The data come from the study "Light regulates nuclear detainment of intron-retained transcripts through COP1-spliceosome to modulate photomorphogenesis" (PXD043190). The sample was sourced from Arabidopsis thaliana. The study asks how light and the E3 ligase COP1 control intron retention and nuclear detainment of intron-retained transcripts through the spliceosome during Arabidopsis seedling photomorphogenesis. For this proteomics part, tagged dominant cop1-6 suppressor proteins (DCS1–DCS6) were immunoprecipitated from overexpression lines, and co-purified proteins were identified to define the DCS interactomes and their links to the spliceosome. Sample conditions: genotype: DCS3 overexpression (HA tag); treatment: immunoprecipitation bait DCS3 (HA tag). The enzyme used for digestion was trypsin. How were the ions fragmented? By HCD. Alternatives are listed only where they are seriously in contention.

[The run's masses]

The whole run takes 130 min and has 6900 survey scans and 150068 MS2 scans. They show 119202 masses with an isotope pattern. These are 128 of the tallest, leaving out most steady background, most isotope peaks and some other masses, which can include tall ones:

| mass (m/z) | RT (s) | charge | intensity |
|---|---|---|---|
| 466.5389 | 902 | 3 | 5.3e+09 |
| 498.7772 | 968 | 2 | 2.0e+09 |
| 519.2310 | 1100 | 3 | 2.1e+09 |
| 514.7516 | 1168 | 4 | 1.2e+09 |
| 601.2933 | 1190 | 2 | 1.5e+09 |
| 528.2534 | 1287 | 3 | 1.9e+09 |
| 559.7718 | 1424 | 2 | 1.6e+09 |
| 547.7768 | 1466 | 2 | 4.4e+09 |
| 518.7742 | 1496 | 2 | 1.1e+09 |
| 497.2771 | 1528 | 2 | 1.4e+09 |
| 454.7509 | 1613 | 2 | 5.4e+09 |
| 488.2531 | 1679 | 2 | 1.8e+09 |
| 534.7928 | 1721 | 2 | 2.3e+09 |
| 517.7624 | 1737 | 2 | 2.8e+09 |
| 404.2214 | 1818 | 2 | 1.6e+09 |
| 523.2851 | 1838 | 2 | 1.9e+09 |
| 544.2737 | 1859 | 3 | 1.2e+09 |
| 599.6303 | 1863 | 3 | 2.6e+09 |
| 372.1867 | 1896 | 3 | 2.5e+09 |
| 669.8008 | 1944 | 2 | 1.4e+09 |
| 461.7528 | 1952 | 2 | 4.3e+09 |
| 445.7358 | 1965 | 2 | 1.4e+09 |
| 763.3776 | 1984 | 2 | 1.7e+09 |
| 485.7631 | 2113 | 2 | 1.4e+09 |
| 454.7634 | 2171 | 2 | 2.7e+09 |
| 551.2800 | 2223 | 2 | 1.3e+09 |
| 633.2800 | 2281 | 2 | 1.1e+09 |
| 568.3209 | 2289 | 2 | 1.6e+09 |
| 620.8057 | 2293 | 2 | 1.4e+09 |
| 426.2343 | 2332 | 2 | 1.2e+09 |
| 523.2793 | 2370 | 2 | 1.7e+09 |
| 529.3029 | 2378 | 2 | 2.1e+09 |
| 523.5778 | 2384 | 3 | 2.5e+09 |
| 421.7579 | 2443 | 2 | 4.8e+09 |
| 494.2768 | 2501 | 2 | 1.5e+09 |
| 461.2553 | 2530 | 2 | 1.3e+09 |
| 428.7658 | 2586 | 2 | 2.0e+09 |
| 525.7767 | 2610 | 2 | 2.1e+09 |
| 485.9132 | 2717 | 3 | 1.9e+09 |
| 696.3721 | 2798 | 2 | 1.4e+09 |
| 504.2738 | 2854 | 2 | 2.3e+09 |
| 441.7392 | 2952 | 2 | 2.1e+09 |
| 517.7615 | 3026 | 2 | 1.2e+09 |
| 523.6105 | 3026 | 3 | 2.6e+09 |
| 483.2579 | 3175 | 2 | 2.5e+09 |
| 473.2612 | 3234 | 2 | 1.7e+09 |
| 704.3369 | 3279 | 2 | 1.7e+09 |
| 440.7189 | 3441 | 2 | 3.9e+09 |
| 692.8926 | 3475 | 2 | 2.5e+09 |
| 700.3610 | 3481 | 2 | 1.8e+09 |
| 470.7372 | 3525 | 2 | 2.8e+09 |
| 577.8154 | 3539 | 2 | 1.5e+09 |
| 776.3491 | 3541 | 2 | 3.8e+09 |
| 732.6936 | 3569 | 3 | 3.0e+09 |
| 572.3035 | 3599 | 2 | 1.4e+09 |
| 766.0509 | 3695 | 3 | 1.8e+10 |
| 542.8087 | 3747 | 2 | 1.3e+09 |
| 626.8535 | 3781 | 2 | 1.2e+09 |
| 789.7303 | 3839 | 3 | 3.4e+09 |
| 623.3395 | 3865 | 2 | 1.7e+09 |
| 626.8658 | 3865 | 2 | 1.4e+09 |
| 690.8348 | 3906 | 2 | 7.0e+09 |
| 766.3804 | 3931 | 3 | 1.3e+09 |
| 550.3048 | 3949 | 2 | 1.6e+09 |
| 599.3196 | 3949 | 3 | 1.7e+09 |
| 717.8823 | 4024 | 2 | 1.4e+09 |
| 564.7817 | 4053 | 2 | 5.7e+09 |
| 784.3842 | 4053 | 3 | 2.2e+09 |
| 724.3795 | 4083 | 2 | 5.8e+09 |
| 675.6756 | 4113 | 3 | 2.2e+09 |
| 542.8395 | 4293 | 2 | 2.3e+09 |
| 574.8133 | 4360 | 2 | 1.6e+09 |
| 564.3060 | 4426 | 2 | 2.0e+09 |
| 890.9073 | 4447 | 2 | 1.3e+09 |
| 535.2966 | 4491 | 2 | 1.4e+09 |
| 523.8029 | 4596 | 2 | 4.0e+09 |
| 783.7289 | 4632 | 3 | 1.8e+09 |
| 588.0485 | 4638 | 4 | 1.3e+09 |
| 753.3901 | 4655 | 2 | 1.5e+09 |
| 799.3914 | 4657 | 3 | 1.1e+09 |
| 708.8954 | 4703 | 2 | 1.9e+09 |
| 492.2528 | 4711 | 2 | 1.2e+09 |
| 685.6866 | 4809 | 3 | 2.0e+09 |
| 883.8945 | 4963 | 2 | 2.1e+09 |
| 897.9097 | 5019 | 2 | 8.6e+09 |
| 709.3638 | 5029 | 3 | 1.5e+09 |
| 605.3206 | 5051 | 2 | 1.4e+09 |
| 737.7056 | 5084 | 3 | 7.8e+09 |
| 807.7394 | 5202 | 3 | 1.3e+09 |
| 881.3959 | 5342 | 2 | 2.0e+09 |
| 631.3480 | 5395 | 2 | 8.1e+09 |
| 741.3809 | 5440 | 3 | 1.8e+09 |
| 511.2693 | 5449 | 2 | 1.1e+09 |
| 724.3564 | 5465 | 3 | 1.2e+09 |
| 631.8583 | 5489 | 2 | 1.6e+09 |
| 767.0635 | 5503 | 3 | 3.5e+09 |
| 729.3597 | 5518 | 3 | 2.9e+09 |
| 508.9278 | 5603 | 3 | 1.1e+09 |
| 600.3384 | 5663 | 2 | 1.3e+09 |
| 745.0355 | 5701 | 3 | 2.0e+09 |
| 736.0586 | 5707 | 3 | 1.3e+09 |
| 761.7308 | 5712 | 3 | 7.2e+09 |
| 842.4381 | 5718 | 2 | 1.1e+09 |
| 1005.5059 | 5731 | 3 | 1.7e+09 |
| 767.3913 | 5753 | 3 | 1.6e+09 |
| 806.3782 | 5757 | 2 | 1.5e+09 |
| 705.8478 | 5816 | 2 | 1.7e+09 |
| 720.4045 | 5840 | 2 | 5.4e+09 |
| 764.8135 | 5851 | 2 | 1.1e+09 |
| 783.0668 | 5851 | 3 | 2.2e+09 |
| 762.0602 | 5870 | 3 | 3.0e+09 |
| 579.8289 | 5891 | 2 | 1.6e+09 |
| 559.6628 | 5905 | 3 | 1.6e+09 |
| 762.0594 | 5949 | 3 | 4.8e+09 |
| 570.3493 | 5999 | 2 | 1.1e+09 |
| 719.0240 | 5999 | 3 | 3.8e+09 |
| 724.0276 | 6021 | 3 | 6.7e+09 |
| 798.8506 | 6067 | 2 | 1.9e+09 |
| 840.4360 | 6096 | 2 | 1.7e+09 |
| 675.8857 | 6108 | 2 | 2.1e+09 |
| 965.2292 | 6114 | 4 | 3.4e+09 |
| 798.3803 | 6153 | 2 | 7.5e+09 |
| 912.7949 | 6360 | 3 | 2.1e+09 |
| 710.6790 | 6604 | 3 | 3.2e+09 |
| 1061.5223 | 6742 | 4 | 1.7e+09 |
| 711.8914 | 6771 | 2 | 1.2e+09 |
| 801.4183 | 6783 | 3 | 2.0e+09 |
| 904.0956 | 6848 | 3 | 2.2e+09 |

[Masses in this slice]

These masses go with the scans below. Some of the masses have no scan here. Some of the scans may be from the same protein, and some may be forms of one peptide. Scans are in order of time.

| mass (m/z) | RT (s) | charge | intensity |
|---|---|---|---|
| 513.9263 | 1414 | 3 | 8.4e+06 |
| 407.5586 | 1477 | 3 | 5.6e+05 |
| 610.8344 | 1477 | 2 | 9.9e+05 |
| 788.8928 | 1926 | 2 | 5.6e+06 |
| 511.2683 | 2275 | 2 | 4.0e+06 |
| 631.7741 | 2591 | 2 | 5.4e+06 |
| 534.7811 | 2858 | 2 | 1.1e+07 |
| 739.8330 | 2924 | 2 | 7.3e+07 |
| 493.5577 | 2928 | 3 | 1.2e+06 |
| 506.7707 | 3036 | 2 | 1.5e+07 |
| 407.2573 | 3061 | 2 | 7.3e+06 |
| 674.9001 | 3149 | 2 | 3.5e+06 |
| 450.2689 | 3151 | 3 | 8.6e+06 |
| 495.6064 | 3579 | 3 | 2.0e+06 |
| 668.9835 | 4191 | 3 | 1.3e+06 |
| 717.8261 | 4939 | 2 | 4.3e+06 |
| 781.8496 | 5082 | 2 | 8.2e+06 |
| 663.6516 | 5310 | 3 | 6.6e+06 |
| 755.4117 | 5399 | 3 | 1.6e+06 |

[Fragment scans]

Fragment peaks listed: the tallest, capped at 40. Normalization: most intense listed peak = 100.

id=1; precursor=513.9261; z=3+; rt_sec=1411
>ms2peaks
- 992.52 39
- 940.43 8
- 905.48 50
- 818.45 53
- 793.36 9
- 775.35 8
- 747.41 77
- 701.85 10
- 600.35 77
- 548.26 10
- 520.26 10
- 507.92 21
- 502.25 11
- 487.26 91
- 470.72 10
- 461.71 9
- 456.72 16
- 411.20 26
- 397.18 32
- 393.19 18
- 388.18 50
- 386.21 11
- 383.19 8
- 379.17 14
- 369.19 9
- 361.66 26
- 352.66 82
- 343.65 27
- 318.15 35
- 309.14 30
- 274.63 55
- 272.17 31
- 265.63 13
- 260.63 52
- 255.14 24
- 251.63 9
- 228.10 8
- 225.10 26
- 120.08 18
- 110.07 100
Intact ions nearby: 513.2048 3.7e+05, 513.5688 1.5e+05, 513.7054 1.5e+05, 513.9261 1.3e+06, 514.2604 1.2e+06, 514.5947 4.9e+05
Potential peptides:
* HSVSHSSAFITNPR (confidence 99%)
Source protein: Alpha/beta-Hydrolases superfamily protein (MAGL16, Q8VZV6)
Identified fragments: 110.07 = imm H; 487.26 = y4; 352.66 = b7-H2O 2+; 747.41 = y6; 600.35 = y5; 274.63 = b5 2+; 818.45 = y7; 388.18 = b8-H2O 2+; 905.48 = y8; 992.52 = y9; 318.15 = b6 2+; 397.18 = b8 2+; 272.17 = y2; 309.14 = b6-H2O 2+; 225.10 = b2; 411.20 = b4; 361.66 = b7 2+; 255.14 = y2-NH3; 507.92 = precursor-H2O 3+; 120.08 = imm F; 393.19 = b4-H2O; 265.63 = b5-H2O 2+; 386.21 = y3; 701.85 = y13 2+; 470.72 = b9 2+; 548.26 = b5; 520.26 = a5; 461.71 = b9-H2O 2+; 369.19 = y3-NH3; 793.36 = b8; 775.35 = b8-H2O; 940.43 = b9

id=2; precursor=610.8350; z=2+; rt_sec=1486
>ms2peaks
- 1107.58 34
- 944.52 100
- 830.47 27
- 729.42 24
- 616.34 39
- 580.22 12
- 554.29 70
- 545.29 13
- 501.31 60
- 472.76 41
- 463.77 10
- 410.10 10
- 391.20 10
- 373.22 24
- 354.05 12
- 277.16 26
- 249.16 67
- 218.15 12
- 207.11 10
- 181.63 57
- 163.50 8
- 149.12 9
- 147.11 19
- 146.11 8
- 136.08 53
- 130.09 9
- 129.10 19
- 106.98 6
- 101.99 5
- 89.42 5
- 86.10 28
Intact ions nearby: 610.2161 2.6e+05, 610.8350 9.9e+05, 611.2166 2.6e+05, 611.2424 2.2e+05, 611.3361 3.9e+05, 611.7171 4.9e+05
Potential peptides:
* IYNTLDKPTR (confidence 99%)
Source protein: sn-2 acyl-lipid omega-3 desaturase (ferredoxin), chloroplastic (FAD7, P46310)
Identified fragments: 944.52 = y8; 554.29 = y9 2+; 249.16 = a2; 501.31 = y4; 136.08 = imm Y; 472.76 = y8 2+; 616.34 = y5; 1107.58 = y9; 86.10 = imm L/I; 830.47 = y7; 277.16 = b2; 373.22 = y3; 729.42 = y6; 545.29 = y9-H2O 2+; 391.20 = b3

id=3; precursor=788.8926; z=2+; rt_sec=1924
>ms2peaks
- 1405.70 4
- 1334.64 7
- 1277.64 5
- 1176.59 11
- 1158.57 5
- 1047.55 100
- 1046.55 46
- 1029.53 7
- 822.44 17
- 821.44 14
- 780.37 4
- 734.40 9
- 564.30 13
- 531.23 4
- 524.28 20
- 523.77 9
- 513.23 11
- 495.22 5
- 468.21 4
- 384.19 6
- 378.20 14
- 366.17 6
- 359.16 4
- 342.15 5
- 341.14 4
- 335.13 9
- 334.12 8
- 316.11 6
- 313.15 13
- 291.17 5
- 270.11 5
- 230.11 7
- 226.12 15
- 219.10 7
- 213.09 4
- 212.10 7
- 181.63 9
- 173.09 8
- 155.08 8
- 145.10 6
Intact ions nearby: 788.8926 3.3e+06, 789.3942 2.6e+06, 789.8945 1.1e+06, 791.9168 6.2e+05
Potential peptides:
* ATAGTEPQSGLSVSGSK (confidence 90%)
Source protein: Translation factor GUF1 homolog, chloroplastic (At5g08650, Q9FNM5)
Identified fragments: 1046.55 = y11; 226.12 = b3-H2O; 378.20 = y4; 821.44 = y9; 564.30 = y6; 313.15 = int. PQS; 513.23 = b6-H2O; 523.77 = y11 2+; 734.40 = y8; 155.08 = b2-H2O; 173.09 = b2; 230.11 = int. TAG; 1029.53 = y11-NH3; 212.10 = int. TAG-H2O; 145.10 = a2; 384.19 = b5-H2O; 1158.57 = y12-NH3; 291.17 = y3; 531.23 = b6; 359.16 = int. AGTE; 780.37 = precursor-NH3 2+

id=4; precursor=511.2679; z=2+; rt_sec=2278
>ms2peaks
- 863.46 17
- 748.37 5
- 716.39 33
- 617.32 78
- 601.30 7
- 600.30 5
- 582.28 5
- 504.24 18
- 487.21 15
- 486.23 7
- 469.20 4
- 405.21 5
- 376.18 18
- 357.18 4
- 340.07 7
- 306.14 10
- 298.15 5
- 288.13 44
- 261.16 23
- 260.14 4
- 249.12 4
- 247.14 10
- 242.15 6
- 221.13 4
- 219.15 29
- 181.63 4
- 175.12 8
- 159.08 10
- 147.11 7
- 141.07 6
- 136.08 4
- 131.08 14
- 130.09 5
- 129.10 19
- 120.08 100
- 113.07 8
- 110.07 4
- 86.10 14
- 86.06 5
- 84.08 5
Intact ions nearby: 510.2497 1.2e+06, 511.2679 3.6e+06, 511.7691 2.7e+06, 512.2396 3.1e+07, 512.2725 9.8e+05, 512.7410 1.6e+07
Potential peptides:
* GTFVLQDNK (confidence 99%)
Source protein: Transport protein particle (TRAPP) component (TRAPPC6, Q9CAW4)
Identified fragments: 120.08 = imm F; 617.32 = y5; 288.13 = b3-H2O; 716.39 = y6; 219.15 = int. FV-CO; 261.16 = y2; 129.10 = y1-H2O; 504.24 = y4; 376.18 = y3; 863.46 = y7; 487.21 = y4-NH3; 131.08 = a2; 86.10 = imm L/I; 247.14 = int. FV; 159.08 = b2; 306.14 = b3; 147.11 = y1; 486.23 = y4-H2O; 141.07 = b2-H2O; 242.15 = int. LQ; 600.30 = y5-NH3; 84.08 = imm K-NH3; 405.21 = b4; 130.09 = y1-NH3; 357.18 = int. LQD; 221.13 = int. TF-CO; 249.12 = int. TF

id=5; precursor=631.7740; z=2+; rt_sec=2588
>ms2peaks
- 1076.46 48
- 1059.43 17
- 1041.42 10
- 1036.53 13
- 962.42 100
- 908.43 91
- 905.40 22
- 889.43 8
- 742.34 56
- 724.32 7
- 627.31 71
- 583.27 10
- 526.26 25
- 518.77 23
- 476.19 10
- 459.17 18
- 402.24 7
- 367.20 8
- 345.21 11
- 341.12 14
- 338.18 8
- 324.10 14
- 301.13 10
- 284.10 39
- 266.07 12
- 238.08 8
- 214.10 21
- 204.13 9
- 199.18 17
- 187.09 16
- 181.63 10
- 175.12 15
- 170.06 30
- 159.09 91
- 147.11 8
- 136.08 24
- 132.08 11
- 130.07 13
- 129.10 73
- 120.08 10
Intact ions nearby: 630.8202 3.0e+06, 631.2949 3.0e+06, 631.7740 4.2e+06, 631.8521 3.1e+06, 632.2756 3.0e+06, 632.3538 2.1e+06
Potential peptides:
* WNGYDTSTYR (confidence 99%)
Source protein: Pre-mRNA-splicing factor SLU7-B (SMP2, O23174)
Identified fragments: 962.42 = y8; 159.09 = imm W; 627.31 = y5; 742.34 = y6; 1076.46 = y9; 284.10 = b2-NH3; 526.26 = y4; 136.08 = imm Y; 905.40 = y7; 1059.43 = y9-NH3; 175.12 = y1; 341.12 = b3-NH3; 301.13 = b2; 338.18 = y2; 724.32 = y6-H2O

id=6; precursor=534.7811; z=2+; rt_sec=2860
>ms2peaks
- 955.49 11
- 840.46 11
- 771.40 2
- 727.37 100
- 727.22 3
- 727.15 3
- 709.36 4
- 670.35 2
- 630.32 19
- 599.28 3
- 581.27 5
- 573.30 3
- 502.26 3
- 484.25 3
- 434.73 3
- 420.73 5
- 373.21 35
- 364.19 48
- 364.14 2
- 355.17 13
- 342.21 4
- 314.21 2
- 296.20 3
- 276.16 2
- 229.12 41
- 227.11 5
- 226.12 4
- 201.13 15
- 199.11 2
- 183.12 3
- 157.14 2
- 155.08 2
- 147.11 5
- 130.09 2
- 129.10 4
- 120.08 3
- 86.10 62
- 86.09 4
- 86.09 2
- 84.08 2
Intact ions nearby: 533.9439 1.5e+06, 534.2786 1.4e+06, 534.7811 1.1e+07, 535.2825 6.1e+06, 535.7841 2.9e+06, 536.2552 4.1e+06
Potential peptides:
* IDLPGAEPEK (confidence 99%)
Source protein: Translation factor GUF1 homolog, chloroplastic (At5g08650, Q9FNM5)
Identified fragments: 727.37 = y7; 86.10 = imm L/I; 364.19 = y7 2+; 229.12 = b2; 373.21 = y3; 630.32 = y6; 201.13 = a2; 355.17 = int. PGAE; 840.46 = y8; 955.49 = y9; 147.11 = y1; 227.11 = int. EP; 420.73 = y8 2+; 581.27 = int. PGAEPE; 709.36 = y7-H2O; 342.21 = b3; 226.12 = int. PGA; 129.10 = y1-H2O; 484.25 = y4-H2O; 502.26 = y4; 573.30 = y5; 155.08 = int. PG; 276.16 = y2; 84.08 = imm K-NH3; 130.09 = y1-NH3; 199.11 = int. EP-CO; 314.21 = a3

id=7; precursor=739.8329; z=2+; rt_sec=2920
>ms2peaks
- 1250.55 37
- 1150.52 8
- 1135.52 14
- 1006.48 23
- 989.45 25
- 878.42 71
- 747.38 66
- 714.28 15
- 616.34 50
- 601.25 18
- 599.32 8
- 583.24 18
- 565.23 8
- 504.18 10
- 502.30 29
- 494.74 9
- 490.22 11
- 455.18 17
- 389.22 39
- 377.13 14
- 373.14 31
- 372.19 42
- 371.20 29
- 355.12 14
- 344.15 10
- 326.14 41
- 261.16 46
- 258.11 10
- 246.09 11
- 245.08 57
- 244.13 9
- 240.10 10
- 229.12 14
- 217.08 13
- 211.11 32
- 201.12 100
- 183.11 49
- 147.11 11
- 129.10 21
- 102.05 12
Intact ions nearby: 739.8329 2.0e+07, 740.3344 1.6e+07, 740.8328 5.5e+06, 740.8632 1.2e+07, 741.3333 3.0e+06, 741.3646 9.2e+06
Potential peptides:
* EVDEQMMNIQNK (confidence 99%)
Source protein: Tubulin beta-4 chain (TUBB4, P24636)
Identified fragments: 201.12 = a2; 878.42 = y7; 747.38 = y6; 245.08 = int. DE; 616.34 = y5; 261.16 = y2; 372.19 = y3-NH3; 326.14 = b3-H2O; 389.22 = y3; 1250.55 = y10; 211.11 = b2-H2O; 373.14 = int. DEQ; 371.20 = y3-H2O; 502.30 = y4; 989.45 = y8-NH3; 1006.48 = y8; 129.10 = y1-H2O; 601.25 = b5; 583.24 = b5-H2O; 455.18 = b4-H2O; 714.28 = b6-H2O; 229.12 = b2; 377.13 = int. MMN; 355.12 = int. DEQ-H2O; 1135.52 = y9; 217.08 = int. DE-CO; 102.05 = a1; 490.22 = int. MMNI; 246.09 = int. MN; 147.11 = y1; 344.15 = b3; 258.11 = int. EQ; 504.18 = int. DEQM; 240.10 = int. EQ-H2O; 244.13 = y2-NH3; 599.32 = y5-NH3

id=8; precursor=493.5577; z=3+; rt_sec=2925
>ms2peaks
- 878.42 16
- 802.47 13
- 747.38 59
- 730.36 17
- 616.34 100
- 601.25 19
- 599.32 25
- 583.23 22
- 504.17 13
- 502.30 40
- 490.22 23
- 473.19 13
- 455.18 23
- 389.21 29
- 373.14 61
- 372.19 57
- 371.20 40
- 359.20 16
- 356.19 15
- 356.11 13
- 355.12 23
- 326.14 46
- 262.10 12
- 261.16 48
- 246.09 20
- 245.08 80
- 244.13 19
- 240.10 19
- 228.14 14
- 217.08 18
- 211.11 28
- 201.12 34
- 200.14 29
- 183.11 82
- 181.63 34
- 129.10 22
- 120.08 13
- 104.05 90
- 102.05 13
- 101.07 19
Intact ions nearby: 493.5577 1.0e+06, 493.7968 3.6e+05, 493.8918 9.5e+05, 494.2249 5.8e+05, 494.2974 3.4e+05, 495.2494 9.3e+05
The same neutral mass as scan 7, in a different charge state and at about the same time. Shared peaks include scan 7's b5, y2, y3, y4, y5, y6 and y7.
Potential peptides:
* EVDEQMMNIQNK (confidence 99%)
Source protein: Tubulin beta-4 chain (TUBB4, P24636)
Identified fragments: 616.34 = y5; 104.05 = imm M; 245.08 = int. DE; 373.14 = int. DEQ; 747.38 = y6; 372.19 = y3-NH3; 261.16 = y2; 326.14 = b3-H2O; 502.30 = y4; 371.20 = y3-H2O; 201.12 = a2; 200.14 = int. NI-CO; 389.21 = y3; 211.11 = b2-H2O; 599.32 = y5-NH3; 490.22 = int. MMNI; 355.12 = int. DEQ-H2O; 455.18 = b4-H2O; 583.23 = b5-H2O; 129.10 = y1-H2O; 246.09 = int. MN; 101.07 = imm Q; 244.13 = y2-NH3; 601.25 = b5; 217.08 = int. DE-CO; 730.36 = y6-NH3; 878.42 = y7; 228.14 = int. NI; 102.05 = a1; 504.17 = int. DEQM; 473.19 = b4

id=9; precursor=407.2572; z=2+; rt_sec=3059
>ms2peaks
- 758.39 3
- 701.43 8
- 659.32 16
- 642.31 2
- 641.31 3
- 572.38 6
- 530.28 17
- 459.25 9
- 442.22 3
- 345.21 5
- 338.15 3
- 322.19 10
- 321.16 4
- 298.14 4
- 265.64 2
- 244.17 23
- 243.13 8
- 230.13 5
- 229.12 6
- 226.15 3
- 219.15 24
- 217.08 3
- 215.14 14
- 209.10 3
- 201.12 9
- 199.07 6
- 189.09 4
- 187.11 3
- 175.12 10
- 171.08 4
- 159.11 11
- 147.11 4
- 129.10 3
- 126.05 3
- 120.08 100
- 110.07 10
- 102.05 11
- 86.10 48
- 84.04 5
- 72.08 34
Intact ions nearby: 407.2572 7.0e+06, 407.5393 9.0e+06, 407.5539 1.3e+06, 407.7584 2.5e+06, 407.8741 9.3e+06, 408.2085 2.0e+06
Potential peptides:
* IELLTPK (confidence 90%)
Source protein: Translation factor GUF1 homolog, chloroplastic (At5g08650, Q9FNM5)
Identified fragments: 86.10 = imm L/I; 244.17 = y2; 215.14 = a2; 102.05 = imm E; 243.13 = b2; 84.04 = imm E-H2O; 345.21 = y3; 147.11 = y1; 129.10 = y1-H2O; 226.15 = y2-H2O
Probably mixed in: FVESVEAHFR/3 at m/z 407.54, with 175.12 = y1; 322.19 = y2; 459.25 = y3; 530.28 = y4; 659.32 = y5; 758.39 = y6

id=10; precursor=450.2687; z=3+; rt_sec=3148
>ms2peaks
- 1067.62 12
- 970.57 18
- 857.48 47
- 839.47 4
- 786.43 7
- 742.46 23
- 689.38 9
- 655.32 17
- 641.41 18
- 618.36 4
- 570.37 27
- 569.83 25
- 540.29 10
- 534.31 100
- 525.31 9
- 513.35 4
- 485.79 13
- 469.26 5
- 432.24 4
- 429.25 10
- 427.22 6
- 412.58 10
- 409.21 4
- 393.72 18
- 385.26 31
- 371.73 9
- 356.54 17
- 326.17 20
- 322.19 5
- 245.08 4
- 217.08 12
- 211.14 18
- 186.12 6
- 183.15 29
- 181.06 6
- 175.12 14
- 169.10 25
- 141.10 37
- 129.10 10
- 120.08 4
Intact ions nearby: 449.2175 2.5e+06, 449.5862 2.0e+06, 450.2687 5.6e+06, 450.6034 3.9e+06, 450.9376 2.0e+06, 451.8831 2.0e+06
Potential peptides:
* IPAPLDTAGKPLR (confidence 99%)
Source protein: Translation factor GUF1 homolog, chloroplastic (At5g08650, Q9FNM5)
Identified fragments: 534.31 = y10 2+; 857.48 = y8; 141.10 = int. PA-CO; 385.26 = y3; 183.15 = a2; 570.37 = y5; 169.10 = int. PA; 569.83 = y11 2+; 742.46 = y7; 326.17 = int. PLD; 641.41 = y6; 970.57 = y9; 211.14 = b2; 356.54 = y10 3+; 175.12 = y1; 485.79 = y9 2+; 1067.62 = y10; 217.08 = int. DT; 429.25 = y8 2+; 412.58 = y12 3+; 371.73 = y7 2+; 525.31 = y10-H2O 2+; 186.12 = int. GK; 427.22 = int. PLDT; 618.36 = y12 2+; 513.35 = y4; 839.47 = y8-H2O

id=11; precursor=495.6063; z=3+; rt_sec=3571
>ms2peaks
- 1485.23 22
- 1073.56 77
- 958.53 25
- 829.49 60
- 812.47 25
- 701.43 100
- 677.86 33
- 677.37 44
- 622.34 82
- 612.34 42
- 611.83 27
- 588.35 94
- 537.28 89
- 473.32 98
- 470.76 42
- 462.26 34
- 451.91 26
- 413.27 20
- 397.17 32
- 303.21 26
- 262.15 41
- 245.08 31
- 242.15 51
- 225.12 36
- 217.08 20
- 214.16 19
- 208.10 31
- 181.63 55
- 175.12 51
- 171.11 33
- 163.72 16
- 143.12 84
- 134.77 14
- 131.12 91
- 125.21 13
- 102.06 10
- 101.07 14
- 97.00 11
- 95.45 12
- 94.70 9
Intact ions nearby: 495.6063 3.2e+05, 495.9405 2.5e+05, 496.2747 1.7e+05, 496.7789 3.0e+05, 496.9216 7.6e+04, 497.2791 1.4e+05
Potential peptides:
* LQGIDEQLDGLKR (confidence 99%)
Source protein: Disease resistance protein RPH8A (RPH8A, P59584) (or a close relative)
Identified fragments: 701.43 = y6; 473.32 = y4; 588.35 = y5; 537.28 = y9 2+; 143.12 = int. GI-CO; 622.34 = y11 2+; 1073.56 = y9; 829.49 = y7; 175.12 = y1; 242.15 = b2; 677.37 = y12-H2O 2+; 470.76 = y8-H2O 2+; 225.12 = b2-NH3; 677.86 = y12-NH3 2+; 171.11 = int. GI; 245.08 = int. DE; 303.21 = y2; 958.53 = y8; 812.47 = y7-NH3; 217.08 = int. DE-CO; 214.16 = a2; 101.07 = imm Q; 102.06 = imm E

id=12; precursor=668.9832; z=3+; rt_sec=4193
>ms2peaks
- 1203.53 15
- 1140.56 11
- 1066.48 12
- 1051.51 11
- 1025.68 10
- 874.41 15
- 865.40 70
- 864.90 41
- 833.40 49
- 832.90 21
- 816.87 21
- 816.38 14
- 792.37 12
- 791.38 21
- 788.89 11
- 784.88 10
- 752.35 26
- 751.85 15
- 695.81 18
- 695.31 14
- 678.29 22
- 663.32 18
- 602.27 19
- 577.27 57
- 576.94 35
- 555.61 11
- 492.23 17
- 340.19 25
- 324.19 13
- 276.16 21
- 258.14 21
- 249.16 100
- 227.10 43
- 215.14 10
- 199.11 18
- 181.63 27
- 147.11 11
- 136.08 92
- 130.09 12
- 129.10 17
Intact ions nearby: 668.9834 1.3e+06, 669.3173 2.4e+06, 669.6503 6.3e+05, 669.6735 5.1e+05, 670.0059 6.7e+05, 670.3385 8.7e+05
Potential peptides:
* IYPELWHQM(ox)IGESEEK (confidence 99%)
Source protein: Alpha/beta-Hydrolases superfamily protein (MAGL16, Q8VZV6)
Identified fragments: 249.16 = a2; 136.08 = imm Y; 865.40 = b14 2+; 577.27 = y14 3+ isotope; 227.10 = int. PE; 864.90 = y14 2+; 576.94 = y14 3+; 752.35 = y12 2+ isotope; 340.19 = int. PEL; 678.29 = y6; 276.16 = y2; 258.14 = y2-H2O; 791.38 = y7; 832.90 = y14-CH4SO 2+; 602.27 = y10 2+; 695.81 = y11 2+ isotope; 663.32 = int. PELWH; 199.11 = int. PE-CO; 492.23 = y4; 129.10 = y1-H2O; 751.85 = y12 2+; 1203.53 = y10; 874.41 = y8-CH4SO; 695.31 = y11 2+; 816.38 = y13 2+; 1066.48 = y9; 792.37 = b13-NH3 2+; 130.09 = y1-NH3; 147.11 = y1

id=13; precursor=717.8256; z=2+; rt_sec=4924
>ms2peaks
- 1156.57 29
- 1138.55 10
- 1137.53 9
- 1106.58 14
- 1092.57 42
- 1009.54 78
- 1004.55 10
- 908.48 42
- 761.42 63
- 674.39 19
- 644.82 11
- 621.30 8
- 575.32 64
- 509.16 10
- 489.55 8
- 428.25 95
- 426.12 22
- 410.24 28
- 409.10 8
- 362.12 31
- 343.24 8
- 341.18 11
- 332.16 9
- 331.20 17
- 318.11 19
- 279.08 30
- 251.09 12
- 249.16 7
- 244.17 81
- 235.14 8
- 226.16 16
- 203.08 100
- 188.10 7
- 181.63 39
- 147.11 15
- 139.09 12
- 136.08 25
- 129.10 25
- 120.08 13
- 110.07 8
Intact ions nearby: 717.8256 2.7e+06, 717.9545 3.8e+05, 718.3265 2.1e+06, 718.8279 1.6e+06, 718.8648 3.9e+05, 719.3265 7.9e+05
Potential peptides:
* M(ox)MM(ox)TFSVFPSPK (confidence 60%)
* MM(ox)M(ox)TFSVFPSPK (confidence 40%)
Source protein: Tubulin beta-4 chain (TUBB4, P24636) (or a close relative)
Identified fragments for the leading candidate: 428.25 = y4; 244.17 = y2; 1009.54 = y9; 575.32 = y5; 761.42 = y7; 908.48 = y8; 1092.57 = y10-CH4SO; 362.12 = b3-CH4SO; 279.08 = b2; 1156.57 = y10; 410.24 = y4-H2O; 129.10 = y1-H2O; 426.12 = b3; 674.39 = y6; 331.20 = y3; 226.16 = y2-H2O; 147.11 = y1; 120.08 = imm F; 251.09 = a2; 1138.55 = y10-H2O; 509.16 = b4-H2O; 332.16 = int. FPS

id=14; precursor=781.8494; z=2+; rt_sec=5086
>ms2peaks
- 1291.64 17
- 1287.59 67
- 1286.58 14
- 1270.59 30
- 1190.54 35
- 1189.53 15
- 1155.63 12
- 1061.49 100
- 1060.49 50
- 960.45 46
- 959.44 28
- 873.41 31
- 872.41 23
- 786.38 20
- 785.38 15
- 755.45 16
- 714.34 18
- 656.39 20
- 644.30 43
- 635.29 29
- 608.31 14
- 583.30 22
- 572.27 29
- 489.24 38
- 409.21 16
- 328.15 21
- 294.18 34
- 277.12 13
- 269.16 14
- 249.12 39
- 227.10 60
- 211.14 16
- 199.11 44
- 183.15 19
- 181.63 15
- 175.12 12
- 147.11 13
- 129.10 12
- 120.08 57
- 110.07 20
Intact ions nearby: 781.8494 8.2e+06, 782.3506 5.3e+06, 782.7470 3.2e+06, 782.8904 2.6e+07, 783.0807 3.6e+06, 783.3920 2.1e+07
Potential peptides:
* FEPETSSAMGFGFR (confidence 99%)
Source protein: Translation factor GUF1 homolog, chloroplastic (At5g08650, Q9FNM5)
Identified fragments: 120.08 = imm F; 1060.49 = y10; 249.12 = a2; 959.44 = y9; 872.41 = y8; 583.30 = y5; 328.15 = int. PET; 714.34 = y6; 1189.53 = y11; 785.38 = y7; 1286.58 = y12; 277.12 = b2; 175.12 = y1

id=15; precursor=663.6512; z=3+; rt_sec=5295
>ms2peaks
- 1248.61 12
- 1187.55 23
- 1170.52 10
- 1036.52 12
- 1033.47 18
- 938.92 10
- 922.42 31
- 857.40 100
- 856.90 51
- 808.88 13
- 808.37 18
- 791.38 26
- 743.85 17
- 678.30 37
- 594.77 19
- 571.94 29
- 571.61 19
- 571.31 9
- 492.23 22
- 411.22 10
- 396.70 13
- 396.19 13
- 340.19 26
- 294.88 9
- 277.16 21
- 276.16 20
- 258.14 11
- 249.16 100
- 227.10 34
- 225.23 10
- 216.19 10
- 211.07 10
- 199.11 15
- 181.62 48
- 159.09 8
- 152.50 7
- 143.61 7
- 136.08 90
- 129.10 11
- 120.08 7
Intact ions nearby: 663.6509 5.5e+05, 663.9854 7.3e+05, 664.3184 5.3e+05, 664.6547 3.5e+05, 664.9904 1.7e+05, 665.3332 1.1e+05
Against scan 12, this peptide measures about 16.00 Da lighter. Recurring here: that scan's y2, y4, y6 and y7. Moved by the same mass, divided by the ion's charge: scan 12's b14 2+ to 857.40, y10 to 1187.55, y12 2+ to 743.85, y13 2+ to 808.37, y14 2+ to 856.90.
Potential peptides:
* IYPELWHQMIGESEEK (confidence 99%)
Source protein: Alpha/beta-Hydrolases superfamily protein (MAGL16, Q8VZV6)
Identified fragments: 249.16 = a2; 857.40 = b14 2+; 136.08 = imm Y; 856.90 = y14 2+; 678.30 = y6; 227.10 = int. PE; 922.42 = y8; 571.94 = y14 3+ isotope; 340.19 = int. PEL; 791.38 = y7; 1187.55 = y10; 492.23 = y4; 277.16 = b2; 276.16 = y2; 571.61 = y14 3+; 808.37 = y13 2+; 1033.47 = y9-NH3; 743.85 = y12 2+; 199.11 = int. PE-CO; 396.19 = y7 2+; 258.14 = y2-H2O; 129.10 = y1-H2O; 1170.52 = y10-NH3; 159.09 = imm W

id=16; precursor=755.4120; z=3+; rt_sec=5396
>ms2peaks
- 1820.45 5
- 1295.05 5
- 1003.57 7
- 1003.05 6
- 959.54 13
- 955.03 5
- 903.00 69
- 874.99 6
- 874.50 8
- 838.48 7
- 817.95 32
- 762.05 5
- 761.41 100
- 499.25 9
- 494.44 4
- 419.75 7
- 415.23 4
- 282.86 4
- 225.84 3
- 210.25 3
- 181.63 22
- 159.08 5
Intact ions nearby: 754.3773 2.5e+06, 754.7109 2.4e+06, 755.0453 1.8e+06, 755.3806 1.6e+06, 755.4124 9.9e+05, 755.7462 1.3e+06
Potential peptides:
* SATSLGLLPSPSISDRPEIPAR (confidence 90%)
Source protein: Syndetin (At2g27900, A0A178VVF6)
Identified fragments: 761.41 = y14 2+; 903.00 = y17 2+; 817.95 = y15 2+; 959.54 = y18 2+; 499.25 = b6-H2O; 874.50 = y16 2+; 419.75 = y7 2+; 1003.05 = y19 2+; 159.08 = b2

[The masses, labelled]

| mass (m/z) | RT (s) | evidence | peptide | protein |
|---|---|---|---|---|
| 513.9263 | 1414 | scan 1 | HSVSHSSAFITNPR | MAGL16 |
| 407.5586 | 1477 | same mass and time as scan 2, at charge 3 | IYNTLDKPTR | FAD7 |
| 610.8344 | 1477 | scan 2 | IYNTLDKPTR | FAD7 |
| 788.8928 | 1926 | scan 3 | ATAGTEPQSGLSVSGSK | At5g08650 |
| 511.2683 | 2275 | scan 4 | GTFVLQDNK | TRAPPC6 |
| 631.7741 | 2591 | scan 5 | WNGYDTSTYR | SMP2 |
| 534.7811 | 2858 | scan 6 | IDLPGAEPEK | At5g08650 |
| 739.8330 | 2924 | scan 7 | EVDEQMMNIQNK | TUBB4 |
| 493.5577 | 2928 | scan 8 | EVDEQMMNIQNK | TUBB4 |
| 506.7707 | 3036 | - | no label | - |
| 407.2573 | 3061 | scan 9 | IELLTPK | At5g08650 |
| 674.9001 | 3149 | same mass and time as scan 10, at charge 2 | IPAPLDTAGKPLR | At5g08650 |
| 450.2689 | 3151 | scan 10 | IPAPLDTAGKPLR | At5g08650 |
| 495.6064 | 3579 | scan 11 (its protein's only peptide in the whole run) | LQGIDEQLDGLKR | RPH8A (or a close relative) (rests on one peptide) |
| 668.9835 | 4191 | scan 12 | IYPELWHQM(ox)IGESEEK | MAGL16 |
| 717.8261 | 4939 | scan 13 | M(ox)MM(ox)TFSVFPSPK (site uncertain) | TUBB4 (or a close relative) |
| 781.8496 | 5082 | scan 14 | FEPETSSAMGFGFR | At5g08650 |
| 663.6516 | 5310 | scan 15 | IYPELWHQMIGESEEK | MAGL16 |
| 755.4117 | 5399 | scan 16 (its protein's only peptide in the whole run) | SATSLGLLPSPSISDRPEIPAR | Syndetin (A0A178VVF6) (rests on one peptide) |

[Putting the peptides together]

- Scans 1, 12 and 15: 2 peptides of Alpha/beta-Hydrolases superfamily protein (MAGL16, Q8VZV6). These scans cover residues 27-40 and 286-301 of its 330 residues.
- Scans 3, 6, 9, 10 and 14: 5 peptides of Translation factor GUF1 homolog, chloroplastic (At5g08650, Q9FNM5). These scans cover residues 52-68, 214-223, 261-273, 407-420 and 487-493 of its 681 residues.
- Scans 7, 8 and 13: 2 peptides of Tubulin beta-4 chain (TUBB4, P24636). These scans cover residues 163-174 and 325-336 of its 444 residues. 1 of the peptides could also come from a close relative.